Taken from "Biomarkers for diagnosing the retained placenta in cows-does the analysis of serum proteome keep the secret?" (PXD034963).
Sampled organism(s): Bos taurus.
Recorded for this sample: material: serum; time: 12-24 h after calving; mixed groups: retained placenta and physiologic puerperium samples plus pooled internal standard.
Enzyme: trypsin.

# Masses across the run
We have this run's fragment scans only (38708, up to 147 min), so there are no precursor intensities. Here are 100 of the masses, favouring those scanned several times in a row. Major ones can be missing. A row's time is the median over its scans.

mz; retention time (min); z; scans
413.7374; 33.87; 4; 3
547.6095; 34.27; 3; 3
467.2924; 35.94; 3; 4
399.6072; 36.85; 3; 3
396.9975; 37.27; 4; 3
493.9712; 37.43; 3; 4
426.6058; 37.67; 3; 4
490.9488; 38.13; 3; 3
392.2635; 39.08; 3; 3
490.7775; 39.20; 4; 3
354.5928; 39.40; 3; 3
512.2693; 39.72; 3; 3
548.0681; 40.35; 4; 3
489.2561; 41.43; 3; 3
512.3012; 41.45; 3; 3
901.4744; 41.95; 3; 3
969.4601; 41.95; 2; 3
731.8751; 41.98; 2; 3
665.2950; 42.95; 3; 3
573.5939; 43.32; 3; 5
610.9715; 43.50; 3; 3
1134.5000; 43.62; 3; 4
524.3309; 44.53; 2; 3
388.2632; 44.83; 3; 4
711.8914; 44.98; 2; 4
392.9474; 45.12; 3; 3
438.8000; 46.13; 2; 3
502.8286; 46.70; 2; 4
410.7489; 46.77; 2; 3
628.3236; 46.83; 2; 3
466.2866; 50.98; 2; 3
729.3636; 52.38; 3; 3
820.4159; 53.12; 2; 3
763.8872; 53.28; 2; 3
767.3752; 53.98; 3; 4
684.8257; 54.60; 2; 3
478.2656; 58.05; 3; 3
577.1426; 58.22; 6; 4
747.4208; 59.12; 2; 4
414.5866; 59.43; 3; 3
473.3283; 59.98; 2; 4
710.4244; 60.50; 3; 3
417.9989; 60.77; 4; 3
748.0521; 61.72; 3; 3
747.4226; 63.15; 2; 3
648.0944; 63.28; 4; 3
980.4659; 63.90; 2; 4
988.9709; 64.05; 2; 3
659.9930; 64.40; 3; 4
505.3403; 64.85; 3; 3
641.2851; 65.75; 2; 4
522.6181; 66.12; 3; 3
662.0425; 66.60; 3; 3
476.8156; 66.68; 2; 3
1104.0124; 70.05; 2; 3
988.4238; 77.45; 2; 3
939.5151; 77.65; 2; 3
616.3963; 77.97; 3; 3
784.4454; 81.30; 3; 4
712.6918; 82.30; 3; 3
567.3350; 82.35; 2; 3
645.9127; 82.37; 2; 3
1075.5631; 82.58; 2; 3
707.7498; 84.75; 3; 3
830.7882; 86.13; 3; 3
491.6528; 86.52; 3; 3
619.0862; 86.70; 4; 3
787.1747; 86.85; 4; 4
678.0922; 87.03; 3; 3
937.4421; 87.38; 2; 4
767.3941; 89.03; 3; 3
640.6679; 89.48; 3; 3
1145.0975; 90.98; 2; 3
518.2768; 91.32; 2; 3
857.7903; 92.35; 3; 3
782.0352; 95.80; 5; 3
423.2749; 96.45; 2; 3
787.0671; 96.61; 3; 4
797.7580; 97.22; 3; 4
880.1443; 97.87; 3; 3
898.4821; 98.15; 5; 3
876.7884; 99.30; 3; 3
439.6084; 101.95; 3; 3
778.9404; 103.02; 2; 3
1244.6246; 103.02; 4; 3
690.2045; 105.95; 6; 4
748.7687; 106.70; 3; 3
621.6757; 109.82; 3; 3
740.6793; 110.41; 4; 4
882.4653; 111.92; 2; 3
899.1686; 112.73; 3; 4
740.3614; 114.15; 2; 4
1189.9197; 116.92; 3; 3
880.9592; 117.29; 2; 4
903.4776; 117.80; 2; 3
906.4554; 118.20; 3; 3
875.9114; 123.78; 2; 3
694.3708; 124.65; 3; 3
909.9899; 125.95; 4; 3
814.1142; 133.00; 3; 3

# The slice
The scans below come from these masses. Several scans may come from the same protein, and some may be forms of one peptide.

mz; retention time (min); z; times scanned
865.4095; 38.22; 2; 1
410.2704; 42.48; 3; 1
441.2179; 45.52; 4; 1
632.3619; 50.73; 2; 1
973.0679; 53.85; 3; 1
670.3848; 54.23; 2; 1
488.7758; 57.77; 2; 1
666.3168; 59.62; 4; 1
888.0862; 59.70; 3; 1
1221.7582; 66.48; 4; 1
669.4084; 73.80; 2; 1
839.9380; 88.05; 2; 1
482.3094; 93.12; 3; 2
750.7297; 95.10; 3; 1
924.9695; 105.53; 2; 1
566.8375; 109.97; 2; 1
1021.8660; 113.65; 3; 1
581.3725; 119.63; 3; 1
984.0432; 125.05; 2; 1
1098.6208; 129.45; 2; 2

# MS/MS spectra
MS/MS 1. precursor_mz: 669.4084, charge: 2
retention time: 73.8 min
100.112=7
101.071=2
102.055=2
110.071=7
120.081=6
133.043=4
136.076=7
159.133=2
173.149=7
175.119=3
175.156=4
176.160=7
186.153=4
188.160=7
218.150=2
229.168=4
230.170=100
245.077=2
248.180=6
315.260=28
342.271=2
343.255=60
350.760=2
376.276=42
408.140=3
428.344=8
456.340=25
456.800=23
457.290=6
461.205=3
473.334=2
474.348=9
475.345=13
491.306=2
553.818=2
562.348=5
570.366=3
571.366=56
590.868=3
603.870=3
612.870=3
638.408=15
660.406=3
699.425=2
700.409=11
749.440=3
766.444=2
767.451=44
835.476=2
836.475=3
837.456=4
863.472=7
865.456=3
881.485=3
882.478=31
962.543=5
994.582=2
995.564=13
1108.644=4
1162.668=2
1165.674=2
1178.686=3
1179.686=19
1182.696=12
Peaks accounted for:
230.170 → intact tag
343.255 → b1
571.366 → b3
767.451 → y4
376.276 → y1
882.478 → y5
315.260 → a1
456.340 → b2
638.408 → y3
475.345 → y2
995.564 → y6
700.409 → b4
428.344 → a2
136.076 → imm(Y)
863.472 → b5
962.543 → b6
749.440 → y4-H2O
660.406 → prec-H2O++
865.456 → y5-NH3
408.140 → internal-N(deam)EY
102.055 → imm(E)
245.077 → internal-N(deam)E
835.476 → a5
Leading candidate: (tmt)-LIN(deam)EYVK(tmt)
Conf.: 99%
From: Serpin A3-7 (SERPINA3-7, A2I7N3)

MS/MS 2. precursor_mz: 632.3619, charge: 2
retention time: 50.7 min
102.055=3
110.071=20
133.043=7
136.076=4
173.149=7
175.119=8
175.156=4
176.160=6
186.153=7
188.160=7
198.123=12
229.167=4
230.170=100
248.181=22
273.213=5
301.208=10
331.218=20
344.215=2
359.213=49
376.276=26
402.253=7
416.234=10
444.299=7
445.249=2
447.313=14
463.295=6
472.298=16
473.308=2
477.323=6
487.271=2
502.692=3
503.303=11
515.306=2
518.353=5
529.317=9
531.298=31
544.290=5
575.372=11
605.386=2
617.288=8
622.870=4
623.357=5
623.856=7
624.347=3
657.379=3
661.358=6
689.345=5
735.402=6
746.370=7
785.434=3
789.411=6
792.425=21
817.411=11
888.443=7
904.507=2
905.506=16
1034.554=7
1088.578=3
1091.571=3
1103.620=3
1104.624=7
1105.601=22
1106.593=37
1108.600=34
Peaks accounted for:
230.170 → intact tag
359.213 → b1
376.276 → y1
792.425 → y6
331.218 → a1
905.506 → y7
472.298 → b2
447.313 → y2
575.372 → y4
817.411 → b6
529.317 → b3
746.370 → b5
133.043 → imm(C(cam))
623.856 → prec-H2O++ iso1
888.443 → b7
444.299 → a2
735.402 → y5
661.358 → a4
789.411 → a6
689.345 → b4
623.357 → prec-H2O++
518.353 → y3
102.055 → imm(E)
Leading candidate: (tmt)-ELGC(cam)GAAK(tmt)
Conf.: 99%
From: CD5 molecule like (CD5L, A6QNW7)

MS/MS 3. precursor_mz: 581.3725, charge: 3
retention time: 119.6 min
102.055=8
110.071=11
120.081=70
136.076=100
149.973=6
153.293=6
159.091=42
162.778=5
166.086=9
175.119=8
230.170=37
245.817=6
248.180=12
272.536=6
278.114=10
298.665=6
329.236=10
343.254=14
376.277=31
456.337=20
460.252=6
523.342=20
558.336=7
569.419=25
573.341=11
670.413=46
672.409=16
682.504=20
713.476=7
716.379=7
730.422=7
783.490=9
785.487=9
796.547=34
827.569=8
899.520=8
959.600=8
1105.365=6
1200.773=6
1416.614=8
Peaks accounted for:
136.076 → imm(Y)
120.081 → imm(F)
670.413 → y3
230.170 → intact tag
796.547 → b5
376.277 → y1
569.419 → b3
456.337 → b2
682.504 → b4
523.342 → y2
343.254 → b1
278.114 → internal-NY
783.490 → y4
959.600 → b6
Leading candidate: (tmt)-LILLNYIFFK(tmt)
Conf.: 99%
From: Serpin A3-7 (SERPINA3-7, A2I7N3)

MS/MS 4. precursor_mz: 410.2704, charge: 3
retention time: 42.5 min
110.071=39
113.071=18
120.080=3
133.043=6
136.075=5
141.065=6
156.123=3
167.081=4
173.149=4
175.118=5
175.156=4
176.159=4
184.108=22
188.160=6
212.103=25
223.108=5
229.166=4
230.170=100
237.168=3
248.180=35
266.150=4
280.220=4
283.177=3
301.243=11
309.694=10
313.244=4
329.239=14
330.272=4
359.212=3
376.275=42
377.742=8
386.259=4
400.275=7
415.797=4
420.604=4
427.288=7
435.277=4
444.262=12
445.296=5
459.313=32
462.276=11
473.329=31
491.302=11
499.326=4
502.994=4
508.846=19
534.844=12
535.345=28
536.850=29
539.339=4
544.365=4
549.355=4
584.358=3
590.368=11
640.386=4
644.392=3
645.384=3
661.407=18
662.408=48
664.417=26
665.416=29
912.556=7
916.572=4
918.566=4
Peaks accounted for:
230.170 → intact tag
376.275 → y1
473.329 → y2
329.239 → b1
301.243 → a1
377.742 → y5-NH3++
544.365 → y3
386.259 → b2
237.168 → y2++
Leading candidate: (tmt)-VGAARAPK(tmt) at M+1
Conf.: 50%
From: dual-specificity kinase (TESK2, A0A3Q1LR28), if the peptide is right

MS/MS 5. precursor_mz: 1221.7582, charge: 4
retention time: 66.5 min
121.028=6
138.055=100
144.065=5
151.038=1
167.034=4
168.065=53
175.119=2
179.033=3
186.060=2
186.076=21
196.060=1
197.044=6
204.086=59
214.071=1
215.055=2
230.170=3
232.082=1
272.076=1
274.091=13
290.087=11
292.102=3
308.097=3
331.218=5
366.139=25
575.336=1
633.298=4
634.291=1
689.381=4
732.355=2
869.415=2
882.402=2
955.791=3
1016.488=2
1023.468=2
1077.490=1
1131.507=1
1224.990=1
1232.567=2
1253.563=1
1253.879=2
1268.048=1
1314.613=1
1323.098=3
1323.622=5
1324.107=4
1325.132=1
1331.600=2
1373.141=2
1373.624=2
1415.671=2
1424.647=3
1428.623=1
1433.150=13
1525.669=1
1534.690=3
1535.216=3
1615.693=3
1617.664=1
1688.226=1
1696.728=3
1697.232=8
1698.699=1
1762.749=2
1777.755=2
Peaks accounted for:
138.055 → HexNAc fragment oxonium
204.086 → HexNAc oxonium
168.065 → HexNAc-2H2O oxonium
366.139 → HexHexNAc oxonium
186.076 → HexNAc-H2O oxonium
1433.150 → Y1++
274.091 → NeuAc-H2O oxonium
290.087 → NeuGc-H2O oxonium
1697.232 → Y4++ iso1
144.065 → HexNAc fragment oxonium
331.218 → b1
633.298 → y5
689.381 → b4
292.102 → NeuAc oxonium
955.791 → Y1+++
308.097 → NeuGc oxonium
230.170 → intact tag
1534.690 → Y2++
1696.728 → Y4++
175.119 → y1
1023.468 → Y2+++
732.355 → y6
1016.488 → y8
1762.749 → y14
1232.567 → y10
869.415 → y7
1777.755 → Y5++
575.336 → b3
1131.507 → Y4+++
1077.490 → Y3+++
Leading candidate: (tmt)-TPFNPN(HexNAc4Hex5NeuAc1NeuGc1)HTYESEFHVSQNER at M+1
Conf.: 90%
From: Serpin A3-7 (SERPINA3-7, A2I7N3)

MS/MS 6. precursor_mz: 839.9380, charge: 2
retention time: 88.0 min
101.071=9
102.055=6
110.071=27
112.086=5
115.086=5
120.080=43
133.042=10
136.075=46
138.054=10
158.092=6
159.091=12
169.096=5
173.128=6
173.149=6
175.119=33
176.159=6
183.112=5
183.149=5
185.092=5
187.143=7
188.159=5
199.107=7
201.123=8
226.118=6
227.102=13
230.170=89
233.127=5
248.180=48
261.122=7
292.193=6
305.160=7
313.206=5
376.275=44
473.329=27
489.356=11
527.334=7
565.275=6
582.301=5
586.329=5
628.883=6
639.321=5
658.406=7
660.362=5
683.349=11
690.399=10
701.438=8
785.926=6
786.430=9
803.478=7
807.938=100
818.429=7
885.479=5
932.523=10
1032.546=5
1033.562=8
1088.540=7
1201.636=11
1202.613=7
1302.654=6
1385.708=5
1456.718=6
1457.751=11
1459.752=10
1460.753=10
Peaks accounted for:
807.938 → prec-CH4SO++
230.170 → intact tag
136.075 → imm(Y)
120.080 → imm(F)
175.119 → y1
683.349 → y5
932.523 → b6-CH4SO
690.399 → b4-CH4SO
527.334 → b3-CH4SO
1088.540 → y8
305.160 → y2-NH3
158.092 → y1-NH3
565.275 → y4-NH3
102.055 → imm(E)
112.086 → imm(R-NH3)
582.301 → y4
Leading candidate: (tmt)-M(ox)TLYLETPYFR
Conf.: 90%
From: Serpin A3-7 (SERPINA3-7, A2I7N3)

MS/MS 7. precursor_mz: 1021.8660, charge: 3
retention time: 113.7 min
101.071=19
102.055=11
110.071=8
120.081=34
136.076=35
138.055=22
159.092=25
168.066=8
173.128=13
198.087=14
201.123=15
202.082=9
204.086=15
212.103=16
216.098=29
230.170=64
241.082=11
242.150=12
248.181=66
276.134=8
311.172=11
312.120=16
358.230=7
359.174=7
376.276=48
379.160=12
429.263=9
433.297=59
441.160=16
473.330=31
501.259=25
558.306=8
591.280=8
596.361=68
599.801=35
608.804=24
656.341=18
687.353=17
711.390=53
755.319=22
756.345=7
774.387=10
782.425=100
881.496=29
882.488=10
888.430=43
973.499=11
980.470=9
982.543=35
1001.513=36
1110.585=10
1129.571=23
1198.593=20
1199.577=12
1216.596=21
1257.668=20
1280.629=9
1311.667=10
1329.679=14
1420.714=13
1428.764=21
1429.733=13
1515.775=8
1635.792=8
Peaks accounted for:
782.425 → y5
596.361 → y3
230.170 → intact tag
433.297 → y2
711.390 → y4
376.276 → y1
888.430 → b6
1001.513 → b7
982.543 → y7
136.076 → imm(Y)
120.081 → imm(F)
216.098 → internal-QS
881.496 → y6
1129.571 → b8
1428.764 → b11
1216.596 → b9
1198.593 → b9-H2O
1257.668 → y9
101.071 → imm(Q)
687.353 → b4
201.123 → internal-SL
1329.679 → b10
198.087 → internal-QS-H2O
173.128 → internal-SL-CO
1420.714 → y10
242.150 → internal-LQ
1199.577 → b9-NH3
379.160 → internal-SQY
102.055 → imm(E)
1311.667 → b10-H2O
1110.585 → y8
774.387 → b5
429.263 → b2
202.082 → internal-SN
276.134 → internal-FQ
558.306 → b3
1515.775 → b12
1635.792 → y12
358.230 → b1
Leading candidate: (tmt)-QAEESNLQSLVSQYFQTVADYGK(tmt)
Conf.: 99%
From: Apolipoprotein A-II (APOA2, P81644)

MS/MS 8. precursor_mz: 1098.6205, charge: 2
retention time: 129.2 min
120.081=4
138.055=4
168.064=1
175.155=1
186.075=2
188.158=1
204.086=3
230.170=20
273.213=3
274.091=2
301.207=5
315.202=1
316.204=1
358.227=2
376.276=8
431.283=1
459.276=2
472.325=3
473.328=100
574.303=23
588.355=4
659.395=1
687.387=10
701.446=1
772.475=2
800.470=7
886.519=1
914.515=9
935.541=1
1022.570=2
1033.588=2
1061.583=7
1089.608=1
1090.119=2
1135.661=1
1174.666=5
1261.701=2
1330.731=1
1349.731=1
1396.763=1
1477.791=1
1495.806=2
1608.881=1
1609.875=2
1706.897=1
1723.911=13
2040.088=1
Peaks accounted for:
473.328 → y2
574.303 → b4
230.170 → intact tag
1723.911 → b14
687.387 → b5
914.515 → b7
376.276 → y1
800.470 → b6
1061.583 → b8
301.207 → b1
1174.666 → b9
588.355 → y3
120.081 → imm(F)
273.213 → a1
1022.570 → y7
1033.588 → a8
358.227 → b2
1090.119 → prec-H2O++ iso1
1261.701 → b10
459.276 → b3
772.475 → a6
1495.806 → b12
1609.875 → b13 iso1
659.395 → a5
1330.731 → b11-H2O
701.446 → y4
1477.791 → b12-H2O
935.541 → y6
886.519 → a7
1608.881 → b13
1706.897 → b14-NH3
1089.608 → prec-H2O++
1396.763 → y10
431.283 → a3
1135.661 → y8
Leading candidate: (tmt)-AGTDLLNFLSSFIDPK(tmt)
Conf.: 99%
From: Apolipoprotein A-II (APOA2, P81644)

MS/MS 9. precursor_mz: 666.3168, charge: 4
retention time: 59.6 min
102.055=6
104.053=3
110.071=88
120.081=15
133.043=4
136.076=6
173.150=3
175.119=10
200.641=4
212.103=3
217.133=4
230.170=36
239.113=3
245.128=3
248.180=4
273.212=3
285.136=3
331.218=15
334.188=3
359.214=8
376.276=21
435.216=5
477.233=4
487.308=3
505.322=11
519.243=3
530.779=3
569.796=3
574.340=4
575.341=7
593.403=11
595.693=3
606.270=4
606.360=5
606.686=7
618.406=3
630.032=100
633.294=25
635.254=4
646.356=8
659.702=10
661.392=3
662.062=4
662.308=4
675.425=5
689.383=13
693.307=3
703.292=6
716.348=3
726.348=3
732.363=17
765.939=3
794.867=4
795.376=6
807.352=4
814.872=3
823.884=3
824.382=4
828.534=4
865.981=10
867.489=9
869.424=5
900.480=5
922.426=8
Peaks accounted for:
110.071 → imm(H)
230.170 → intact tag
633.294 → y5
732.363 → y6
331.218 → b1
120.081 → imm(F)
689.383 → b4
175.119 → y1
575.341 → b3
136.076 → imm(Y)
102.055 → imm(E)
869.424 → y7
900.480 → b6
435.216 → y7++
824.382 → b12++ iso1
662.308 → prec-NH3++++ iso1
662.062 → prec-NH3++++
823.884 → b12++
569.796 → b8++
Leading candidate: (tmt)-TPFNPNHTYESEFHVSQNER
Conf.: 99%
From: Serpin A3-7 (SERPINA3-7, A2I7N3)

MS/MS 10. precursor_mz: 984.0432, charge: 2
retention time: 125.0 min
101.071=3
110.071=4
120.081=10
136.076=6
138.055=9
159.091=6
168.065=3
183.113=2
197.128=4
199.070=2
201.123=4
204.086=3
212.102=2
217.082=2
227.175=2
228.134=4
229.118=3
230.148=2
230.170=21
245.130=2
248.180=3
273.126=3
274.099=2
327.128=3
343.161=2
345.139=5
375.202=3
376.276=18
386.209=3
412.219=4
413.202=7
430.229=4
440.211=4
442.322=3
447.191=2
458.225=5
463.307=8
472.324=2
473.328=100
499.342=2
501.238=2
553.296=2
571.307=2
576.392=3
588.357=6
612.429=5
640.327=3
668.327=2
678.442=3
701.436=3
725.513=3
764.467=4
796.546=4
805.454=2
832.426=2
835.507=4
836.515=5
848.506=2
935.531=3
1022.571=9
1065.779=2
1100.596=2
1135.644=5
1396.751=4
Relative to scan 8, this peptide measures about 229.15 Da lighter. Recurring here: that scan's y1, y2, y3, y4, y6, y7, y8 and y10. Shifted by that mass: that scan's b5 to 458.225, b6 to 571.307, b8 to 832.426.
Peaks accounted for:
473.328 → y2
230.170 → intact tag
376.276 → y1
120.081 → imm(F)
1022.571 → y7
588.357 → y3
345.139 → b4
1135.644 → y8
458.225 → b5
440.211 → b5-H2O
430.229 → a5
228.134 → internal-LN
1396.751 → y10
201.123 → internal-LS
935.531 → y6
701.436 → y4
327.128 → b4-H2O
375.202 → internal-LNF
229.118 → internal-DL
101.071 → a2
668.327 → b7-NH3
571.307 → b6
217.082 → internal-TD
832.426 → b8
553.296 → b6-H2O
848.506 → y5
212.102 → b3-H2O
183.113 → internal-LS-H2O
199.070 → internal-TD-H2O
227.175 → internal-LL
Leading candidate: AGTDLLNFLSSFIDPK(tmt)
Conf.: 99%
From: Apolipoprotein A-II (APOA2, P81644)

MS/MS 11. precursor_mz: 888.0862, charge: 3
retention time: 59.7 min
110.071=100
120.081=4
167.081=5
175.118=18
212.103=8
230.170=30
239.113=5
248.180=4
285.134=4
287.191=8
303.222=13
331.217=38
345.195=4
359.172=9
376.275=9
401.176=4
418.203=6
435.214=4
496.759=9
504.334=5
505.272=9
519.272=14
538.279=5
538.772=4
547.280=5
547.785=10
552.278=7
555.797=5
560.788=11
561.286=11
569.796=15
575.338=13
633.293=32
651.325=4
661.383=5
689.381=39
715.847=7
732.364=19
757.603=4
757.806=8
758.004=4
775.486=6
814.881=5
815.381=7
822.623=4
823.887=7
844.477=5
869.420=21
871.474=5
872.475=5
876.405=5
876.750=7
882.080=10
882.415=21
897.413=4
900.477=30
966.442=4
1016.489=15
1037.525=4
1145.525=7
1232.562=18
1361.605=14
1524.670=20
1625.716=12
The same neutral mass as scan 9, in a different charge state and at about the same time. Shared peaks include scan 9's b6, b8++, b12++, y1, y5, y6, y7 and y7++.
Peaks accounted for:
110.071 → imm(H)
689.381 → b4
331.217 → b1
633.293 → y5
900.477 → b6
230.170 → intact tag
882.415 → prec-NH3+++
869.420 → y7
1524.670 → y12
732.364 → y6
175.118 → y1
1232.562 → y10
1016.489 → y8
569.796 → b8++
519.272 → b7++
1361.605 → y11
575.338 → b3
303.222 → a1
1625.716 → y13
561.286 → b8-NH3++
560.788 → b8-H2O++
882.080 → prec-H2O+++
359.172 → internal-PFN
212.103 → internal-NP
815.381 → b12-H2O++ iso1
715.847 → b10++
823.887 → b12++
1145.525 → y9
418.203 → y3
872.475 → a6
239.113 → internal-HT
661.383 → a4
814.881 → b12-H2O++
651.325 → b9++
435.214 → y7++
120.081 → imm(F)
285.134 → internal-FH
897.413 → b13++
1037.525 → b7
401.176 → y3-NH3
Leading candidate: (tmt)-TPFNPNHTYESEFHVSQNER
Conf.: 99%
From: Serpin A3-7 (SERPINA3-7, A2I7N3)

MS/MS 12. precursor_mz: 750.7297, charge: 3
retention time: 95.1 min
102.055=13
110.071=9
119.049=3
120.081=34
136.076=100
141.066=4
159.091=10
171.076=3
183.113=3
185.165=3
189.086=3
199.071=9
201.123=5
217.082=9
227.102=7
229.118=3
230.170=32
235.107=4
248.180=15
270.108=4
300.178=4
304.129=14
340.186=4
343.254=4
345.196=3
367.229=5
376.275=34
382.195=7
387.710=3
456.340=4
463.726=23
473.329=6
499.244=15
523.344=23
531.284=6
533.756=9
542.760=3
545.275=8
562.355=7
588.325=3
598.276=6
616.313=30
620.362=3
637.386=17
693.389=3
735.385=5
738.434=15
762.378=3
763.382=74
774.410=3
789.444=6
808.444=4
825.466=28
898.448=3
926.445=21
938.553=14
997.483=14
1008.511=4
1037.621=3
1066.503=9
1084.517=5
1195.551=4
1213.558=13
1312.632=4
Peaks accounted for:
136.076 → imm(Y)
763.382 → b5
120.081 → imm(F)
376.275 → y1
230.170 → intact tag
616.313 → b4
825.466 → y5
523.344 → y2
926.445 → b6
637.386 → y3
738.434 → y4
938.553 → y6
997.483 → b7
102.055 → imm(E)
1213.558 → b9
217.082 → internal-SE
1066.503 → b8-H2O
199.071 → internal-SE-H2O
545.275 → b3
201.123 → internal-LS
735.385 → a5
1084.517 → b8
1195.551 → b9-H2O
808.444 → y5-NH3
1312.632 → b10
235.107 → internal-YA
1037.621 → y7
183.113 → internal-LS-H2O
189.086 → internal-ST
620.362 → y3-NH3
229.118 → internal-EV
345.196 → b1
898.448 → a6
171.076 → internal-ST-H2O
Leading candidate: (tmt)-DAEAFYASEVLSTNFK(tmt)
Conf.: 99%
From: Serpin A3-7 (SERPINA3-7, A2I7N3)

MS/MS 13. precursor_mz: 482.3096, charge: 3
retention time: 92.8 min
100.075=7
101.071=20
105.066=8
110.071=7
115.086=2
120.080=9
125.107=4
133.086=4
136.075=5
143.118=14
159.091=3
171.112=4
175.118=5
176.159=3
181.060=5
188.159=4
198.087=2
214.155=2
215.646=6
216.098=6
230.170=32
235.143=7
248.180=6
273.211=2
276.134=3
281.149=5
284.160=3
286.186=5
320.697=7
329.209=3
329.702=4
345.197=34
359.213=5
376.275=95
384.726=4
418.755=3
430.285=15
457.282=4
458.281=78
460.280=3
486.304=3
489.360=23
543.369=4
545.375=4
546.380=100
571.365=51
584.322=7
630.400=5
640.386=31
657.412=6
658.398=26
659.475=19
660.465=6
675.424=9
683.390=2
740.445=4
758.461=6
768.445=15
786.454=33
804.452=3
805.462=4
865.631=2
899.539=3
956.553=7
Peaks accounted for:
546.380 → y3
376.275 → y1
458.281 → b2
571.365 → b3
345.197 → b1
786.454 → b5
230.170 → intact tag
640.386 → b4-H2O
658.398 → b4
489.360 → y2
101.071 → imm(Q)
768.445 → b5-H2O
430.285 → a2
143.118 → internal-LG-CO
956.553 → b7
216.098 → internal-SQ
758.461 → a5
630.400 → a4
171.112 → internal-LG
543.369 → a3
899.539 → b6
198.087 → internal-SQ-H2O
Leading candidate: (tmt)-DILSQLGIK(tmt)
Conf.: 99%
From: Serpin A3-7 (SERPINA3-7, A2I7N3)

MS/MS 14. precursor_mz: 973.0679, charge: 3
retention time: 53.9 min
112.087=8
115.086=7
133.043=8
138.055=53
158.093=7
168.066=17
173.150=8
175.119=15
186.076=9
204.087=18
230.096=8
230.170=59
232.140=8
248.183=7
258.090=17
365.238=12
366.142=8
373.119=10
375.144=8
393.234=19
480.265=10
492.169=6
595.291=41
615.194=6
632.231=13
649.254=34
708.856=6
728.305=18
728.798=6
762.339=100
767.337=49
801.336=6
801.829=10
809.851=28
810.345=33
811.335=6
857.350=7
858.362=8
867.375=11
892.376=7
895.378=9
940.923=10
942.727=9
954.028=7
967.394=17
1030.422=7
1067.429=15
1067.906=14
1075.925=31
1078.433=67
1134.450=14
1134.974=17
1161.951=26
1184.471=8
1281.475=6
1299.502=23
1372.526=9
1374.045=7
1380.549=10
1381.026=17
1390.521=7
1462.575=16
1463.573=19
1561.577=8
Peaks accounted for:
762.339 → y6
1078.433 → b17++
230.170 → intact tag
767.337 → b5
595.291 → b3
649.254 → y5
810.345 → y14++ iso1
1075.925 → y18++
809.851 → y14++
1161.951 → y20++
1299.502 → b9
393.234 → b1
1463.573 → y13 iso1
728.305 → b10++
967.394 → prec-NH3+++
258.090 → internal-PC(cam)
1134.974 → b18++
1462.575 → y13
175.119 → y1
1134.450 → y9
632.231 → y5-NH3
365.238 → a1
373.119 → internal-PC(cam)D
480.265 → b2
112.087 → imm(R-NH3)
133.043 → imm(C(cam))
858.362 → y15-H2O++
375.144 → y3-NH3
1184.471 → b8
230.096 → internal-PC(cam)-CO
232.140 → y2
892.376 → b14++
158.093 → y1-NH3
801.336 → y14-NH3++
1281.475 → b9-H2O
811.335 → b12-H2O++
Leading candidate: (tmt)-YSDGDQC(cam)EDRPSGSPC(cam)DLPC(cam)C(cam)GR
Conf.: 99%
From: Vitamin K-dependent protein C (PROC, P00745)

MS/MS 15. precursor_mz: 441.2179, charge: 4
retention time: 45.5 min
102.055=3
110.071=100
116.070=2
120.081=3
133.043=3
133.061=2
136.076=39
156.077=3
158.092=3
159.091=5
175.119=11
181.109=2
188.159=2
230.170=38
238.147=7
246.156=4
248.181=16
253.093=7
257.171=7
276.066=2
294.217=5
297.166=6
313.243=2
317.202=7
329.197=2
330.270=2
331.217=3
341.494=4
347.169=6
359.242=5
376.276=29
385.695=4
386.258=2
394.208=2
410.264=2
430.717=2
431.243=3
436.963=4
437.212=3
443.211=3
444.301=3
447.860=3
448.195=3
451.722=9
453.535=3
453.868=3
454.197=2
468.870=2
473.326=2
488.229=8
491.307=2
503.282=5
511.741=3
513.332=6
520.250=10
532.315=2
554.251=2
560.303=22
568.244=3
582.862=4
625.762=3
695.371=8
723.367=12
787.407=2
Peaks accounted for:
110.071 → imm(H)
136.076 → imm(Y)
230.170 → intact tag
376.276 → y1
560.303 → b3
723.367 → b4
520.250 → y6++
451.722 → y5++
695.371 → a4
488.229 → b6++
253.093 → internal-HD
317.202 → b1
257.171 → y2++
513.332 → y2
347.169 → y6+++
159.091 → imm(W)
503.282 → b2
385.695 → y4-NH3++
436.963 → prec-NH3++++
133.043 → imm(C(cam))
443.211 → y5-NH3++
437.212 → prec-NH3++++ iso1
511.741 → y6-NH3++
568.244 → b7++
787.407 → y4
394.208 → y4++
430.717 → b5++
276.066 → internal-DC(cam)
Leading candidate: (tmt)-SWGYHDC(cam)NHK(tmt)
Conf.: 99%
From: CD5 molecule like (CD5L, A6QNW7)

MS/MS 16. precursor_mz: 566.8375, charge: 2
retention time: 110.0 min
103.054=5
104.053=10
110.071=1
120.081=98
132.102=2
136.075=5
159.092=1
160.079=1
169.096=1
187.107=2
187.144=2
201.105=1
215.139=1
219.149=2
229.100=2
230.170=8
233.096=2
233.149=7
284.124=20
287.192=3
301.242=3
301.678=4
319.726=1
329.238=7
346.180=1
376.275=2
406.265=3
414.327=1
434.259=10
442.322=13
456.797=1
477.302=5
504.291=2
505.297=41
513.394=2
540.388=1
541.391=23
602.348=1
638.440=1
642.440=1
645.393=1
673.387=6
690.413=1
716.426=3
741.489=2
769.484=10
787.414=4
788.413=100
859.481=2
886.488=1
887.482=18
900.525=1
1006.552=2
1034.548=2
Peaks accounted for:
541.391 → b3
442.322 → b2
769.484 → b5
104.053 → imm(M)
230.170 → intact tag
329.238 → b1
233.149 → y2
301.242 → a1
132.102 → y1
741.489 → a5
513.394 → a3
900.525 → b6
638.440 → b4
215.139 → y2-H2O
414.327 → a2
346.180 → y3-H2O
Leading candidate: (tmt)-VIVPMMTL
Conf.: 99%
From: Serpin A3-7 (SERPINA3-7, A2I7N3)

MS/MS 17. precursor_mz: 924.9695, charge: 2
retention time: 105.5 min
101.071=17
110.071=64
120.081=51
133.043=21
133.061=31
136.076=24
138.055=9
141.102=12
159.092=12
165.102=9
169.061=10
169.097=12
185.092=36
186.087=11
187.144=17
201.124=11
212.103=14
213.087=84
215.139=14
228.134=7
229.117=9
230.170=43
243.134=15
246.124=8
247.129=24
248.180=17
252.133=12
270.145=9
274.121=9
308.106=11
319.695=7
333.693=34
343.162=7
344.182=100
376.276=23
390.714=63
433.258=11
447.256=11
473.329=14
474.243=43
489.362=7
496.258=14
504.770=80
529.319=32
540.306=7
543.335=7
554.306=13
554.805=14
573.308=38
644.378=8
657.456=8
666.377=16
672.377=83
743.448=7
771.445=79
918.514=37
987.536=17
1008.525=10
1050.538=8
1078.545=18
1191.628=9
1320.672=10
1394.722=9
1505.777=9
Peaks accounted for:
344.182 → y3
672.377 → b4
771.445 → b5
120.081 → imm(F)
230.170 → intact tag
474.243 → b2
573.308 → b3
918.514 → b6
247.129 → y2
133.043 → imm(C(cam))
1078.545 → b7
101.071 → imm(Q)
1320.672 → b9
229.117 → y2-H2O
1191.628 → b8
644.378 → a4
743.448 → a5
Leading candidate: (tmt)-EDVVVFC(cam)LEGQPDI
Conf.: 99%
From: CD5 molecule like (CD5L, A6QNW7)

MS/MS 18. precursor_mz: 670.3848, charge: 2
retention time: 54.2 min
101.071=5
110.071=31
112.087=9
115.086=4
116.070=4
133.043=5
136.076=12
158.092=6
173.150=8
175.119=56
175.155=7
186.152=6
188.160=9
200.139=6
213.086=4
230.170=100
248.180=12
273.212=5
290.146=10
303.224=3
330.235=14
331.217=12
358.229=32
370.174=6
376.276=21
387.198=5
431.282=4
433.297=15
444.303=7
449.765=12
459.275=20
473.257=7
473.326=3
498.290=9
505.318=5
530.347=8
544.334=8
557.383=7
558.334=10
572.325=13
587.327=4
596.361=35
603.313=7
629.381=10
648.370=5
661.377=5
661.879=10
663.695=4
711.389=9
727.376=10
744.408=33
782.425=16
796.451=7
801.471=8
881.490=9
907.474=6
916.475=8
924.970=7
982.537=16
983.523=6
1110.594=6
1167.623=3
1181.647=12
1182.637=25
Compared with scan 7, this peptide measures about 1723.82 Da lighter. Recurring here: that scan's b1, y1, y2, y3, y4, y5, y6 and y7.
Peaks accounted for:
230.170 → intact tag
596.361 → y3
744.408 → b5
358.229 → b1
376.276 → y1
459.275 → b2
982.537 → y7
782.425 → y5
433.297 → y2
330.235 → a1
136.076 → imm(Y)
727.376 → b5-NH3
661.879 → prec-NH3++
629.381 → b4
711.389 → y4
881.490 → y6
530.347 → a3
907.474 → b6
101.071 → imm(Q)
661.377 → prec-H2O++
431.282 → a2
Leading candidate: (tmt)-QTVADYGK(tmt)
Conf.: 99%
From: Apolipoprotein A-II (APOA2, P81644)

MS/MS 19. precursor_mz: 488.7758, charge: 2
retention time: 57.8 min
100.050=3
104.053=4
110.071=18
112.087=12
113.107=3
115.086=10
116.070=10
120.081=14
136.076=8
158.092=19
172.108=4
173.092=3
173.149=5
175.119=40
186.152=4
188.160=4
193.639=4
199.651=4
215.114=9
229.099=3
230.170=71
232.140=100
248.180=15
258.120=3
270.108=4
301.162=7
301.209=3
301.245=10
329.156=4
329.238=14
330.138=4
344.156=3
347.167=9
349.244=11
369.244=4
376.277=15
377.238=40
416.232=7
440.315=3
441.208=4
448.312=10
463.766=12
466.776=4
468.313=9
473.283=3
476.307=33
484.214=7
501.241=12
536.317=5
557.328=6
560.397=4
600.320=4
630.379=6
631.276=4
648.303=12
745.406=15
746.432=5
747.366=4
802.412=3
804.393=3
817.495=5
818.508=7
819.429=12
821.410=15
Peaks accounted for:
232.140 → y2
230.170 → intact tag
377.238 → b1
175.119 → y1
476.307 → b2
158.092 → y1-NH3
745.406 → b5
120.081 → imm(F)
112.087 → imm(R-NH3)
501.241 → y5
349.244 → a1
448.312 → a2
347.167 → y3
215.114 → y2-NH3
484.214 → y5-NH3
630.379 → b4
329.156 → y3-H2O
330.138 → y3-NH3
270.108 → internal-PGN(deam)
Leading candidate: (tmt)-FVPGN(deam)GR
Conf.: 99%
From: CD5 molecule like (CD5L, A6QNW7)

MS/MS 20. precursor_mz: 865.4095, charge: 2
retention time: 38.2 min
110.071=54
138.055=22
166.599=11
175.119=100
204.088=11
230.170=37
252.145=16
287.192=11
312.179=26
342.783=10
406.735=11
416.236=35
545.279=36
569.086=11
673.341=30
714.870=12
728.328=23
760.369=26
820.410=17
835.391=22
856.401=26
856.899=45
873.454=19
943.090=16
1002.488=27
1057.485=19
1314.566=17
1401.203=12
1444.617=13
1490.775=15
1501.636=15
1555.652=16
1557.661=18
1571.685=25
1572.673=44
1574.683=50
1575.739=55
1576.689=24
Peaks accounted for:
175.119 → y1
110.071 → imm(H)
856.899 → prec-NH3++
230.170 → intact tag
545.279 → b3
416.236 → b2
673.341 → b4
1002.488 → b7
856.401 → prec-H2O++
312.179 → y2
760.369 → b5
728.328 → y5
1057.485 → y8
873.454 → b6
287.192 → b1
Leading candidate: (tmt)-GEEQSLEQC(cam)QHR
Conf.: 99%
From: CD5 molecule like (CD5L, A6QNW7)

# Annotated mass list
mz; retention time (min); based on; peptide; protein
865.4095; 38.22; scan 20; (tmt)-GEEQSLEQC(cam)QHR; CD5L
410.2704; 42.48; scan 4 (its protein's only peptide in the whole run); (tmt)-VGAARAPK(tmt) at M+1 (only a guess); TESK2, if the peptide is right (rests on one peptide)
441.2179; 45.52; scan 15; (tmt)-SWGYHDC(cam)NHK(tmt); CD5L
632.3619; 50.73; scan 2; (tmt)-ELGC(cam)GAAK(tmt); CD5L
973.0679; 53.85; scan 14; (tmt)-YSDGDQC(cam)EDRPSGSPC(cam)DLPC(cam)C(cam)GR; PROC
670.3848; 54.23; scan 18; (tmt)-QTVADYGK(tmt); APOA2
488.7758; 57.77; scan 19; (tmt)-FVPGN(deam)GR; CD5L
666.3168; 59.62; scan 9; (tmt)-TPFNPNHTYESEFHVSQNER; SERPINA3-7
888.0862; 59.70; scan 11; (tmt)-TPFNPNHTYESEFHVSQNER; SERPINA3-7
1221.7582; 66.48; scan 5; (tmt)-TPFNPN(HexNAc4Hex5NeuAc1NeuGc1)HTYESEFHVSQNER at M+1; SERPINA3-7
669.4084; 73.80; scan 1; (tmt)-LIN(deam)EYVK(tmt); SERPINA3-7
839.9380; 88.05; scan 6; (tmt)-M(ox)TLYLETPYFR; SERPINA3-7
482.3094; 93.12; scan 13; (tmt)-DILSQLGIK(tmt); SERPINA3-7
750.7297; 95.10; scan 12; (tmt)-DAEAFYASEVLSTNFK(tmt); SERPINA3-7
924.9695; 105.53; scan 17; (tmt)-EDVVVFC(cam)LEGQPDI; CD5L
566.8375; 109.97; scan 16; (tmt)-VIVPMMTL; SERPINA3-7
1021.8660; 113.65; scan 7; (tmt)-QAEESNLQSLVSQYFQTVADYGK(tmt); APOA2
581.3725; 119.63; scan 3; (tmt)-LILLNYIFFK(tmt); SERPINA3-7
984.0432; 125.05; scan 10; AGTDLLNFLSSFIDPK(tmt); APOA2
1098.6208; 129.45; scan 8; (tmt)-AGTDLLNFLSSFIDPK(tmt); APOA2

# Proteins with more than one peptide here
- Scans 1, 3, 5, 6, 9, 11, 12, 13 and 16: 7 peptides of Serpin A3-7 (SERPINA3-7, A2I7N3). These scans cover residues 153-168, 176-182, 202-211, 216-251 and 322-330 of its 417 residues.
- Scans 2, 15, 17, 19 and 20: 5 peptides of CD5 molecule like (CD5L, A6QNW7). These scans cover residues 64-71, 400-406 and 416-451 of its 451 residues.
- Scans 7, 8, 10 and 18: 3 peptides of Apolipoprotein A-II (APOA2, P81644). These scans cover residues 24-46 and 79-94 of its 100 residues.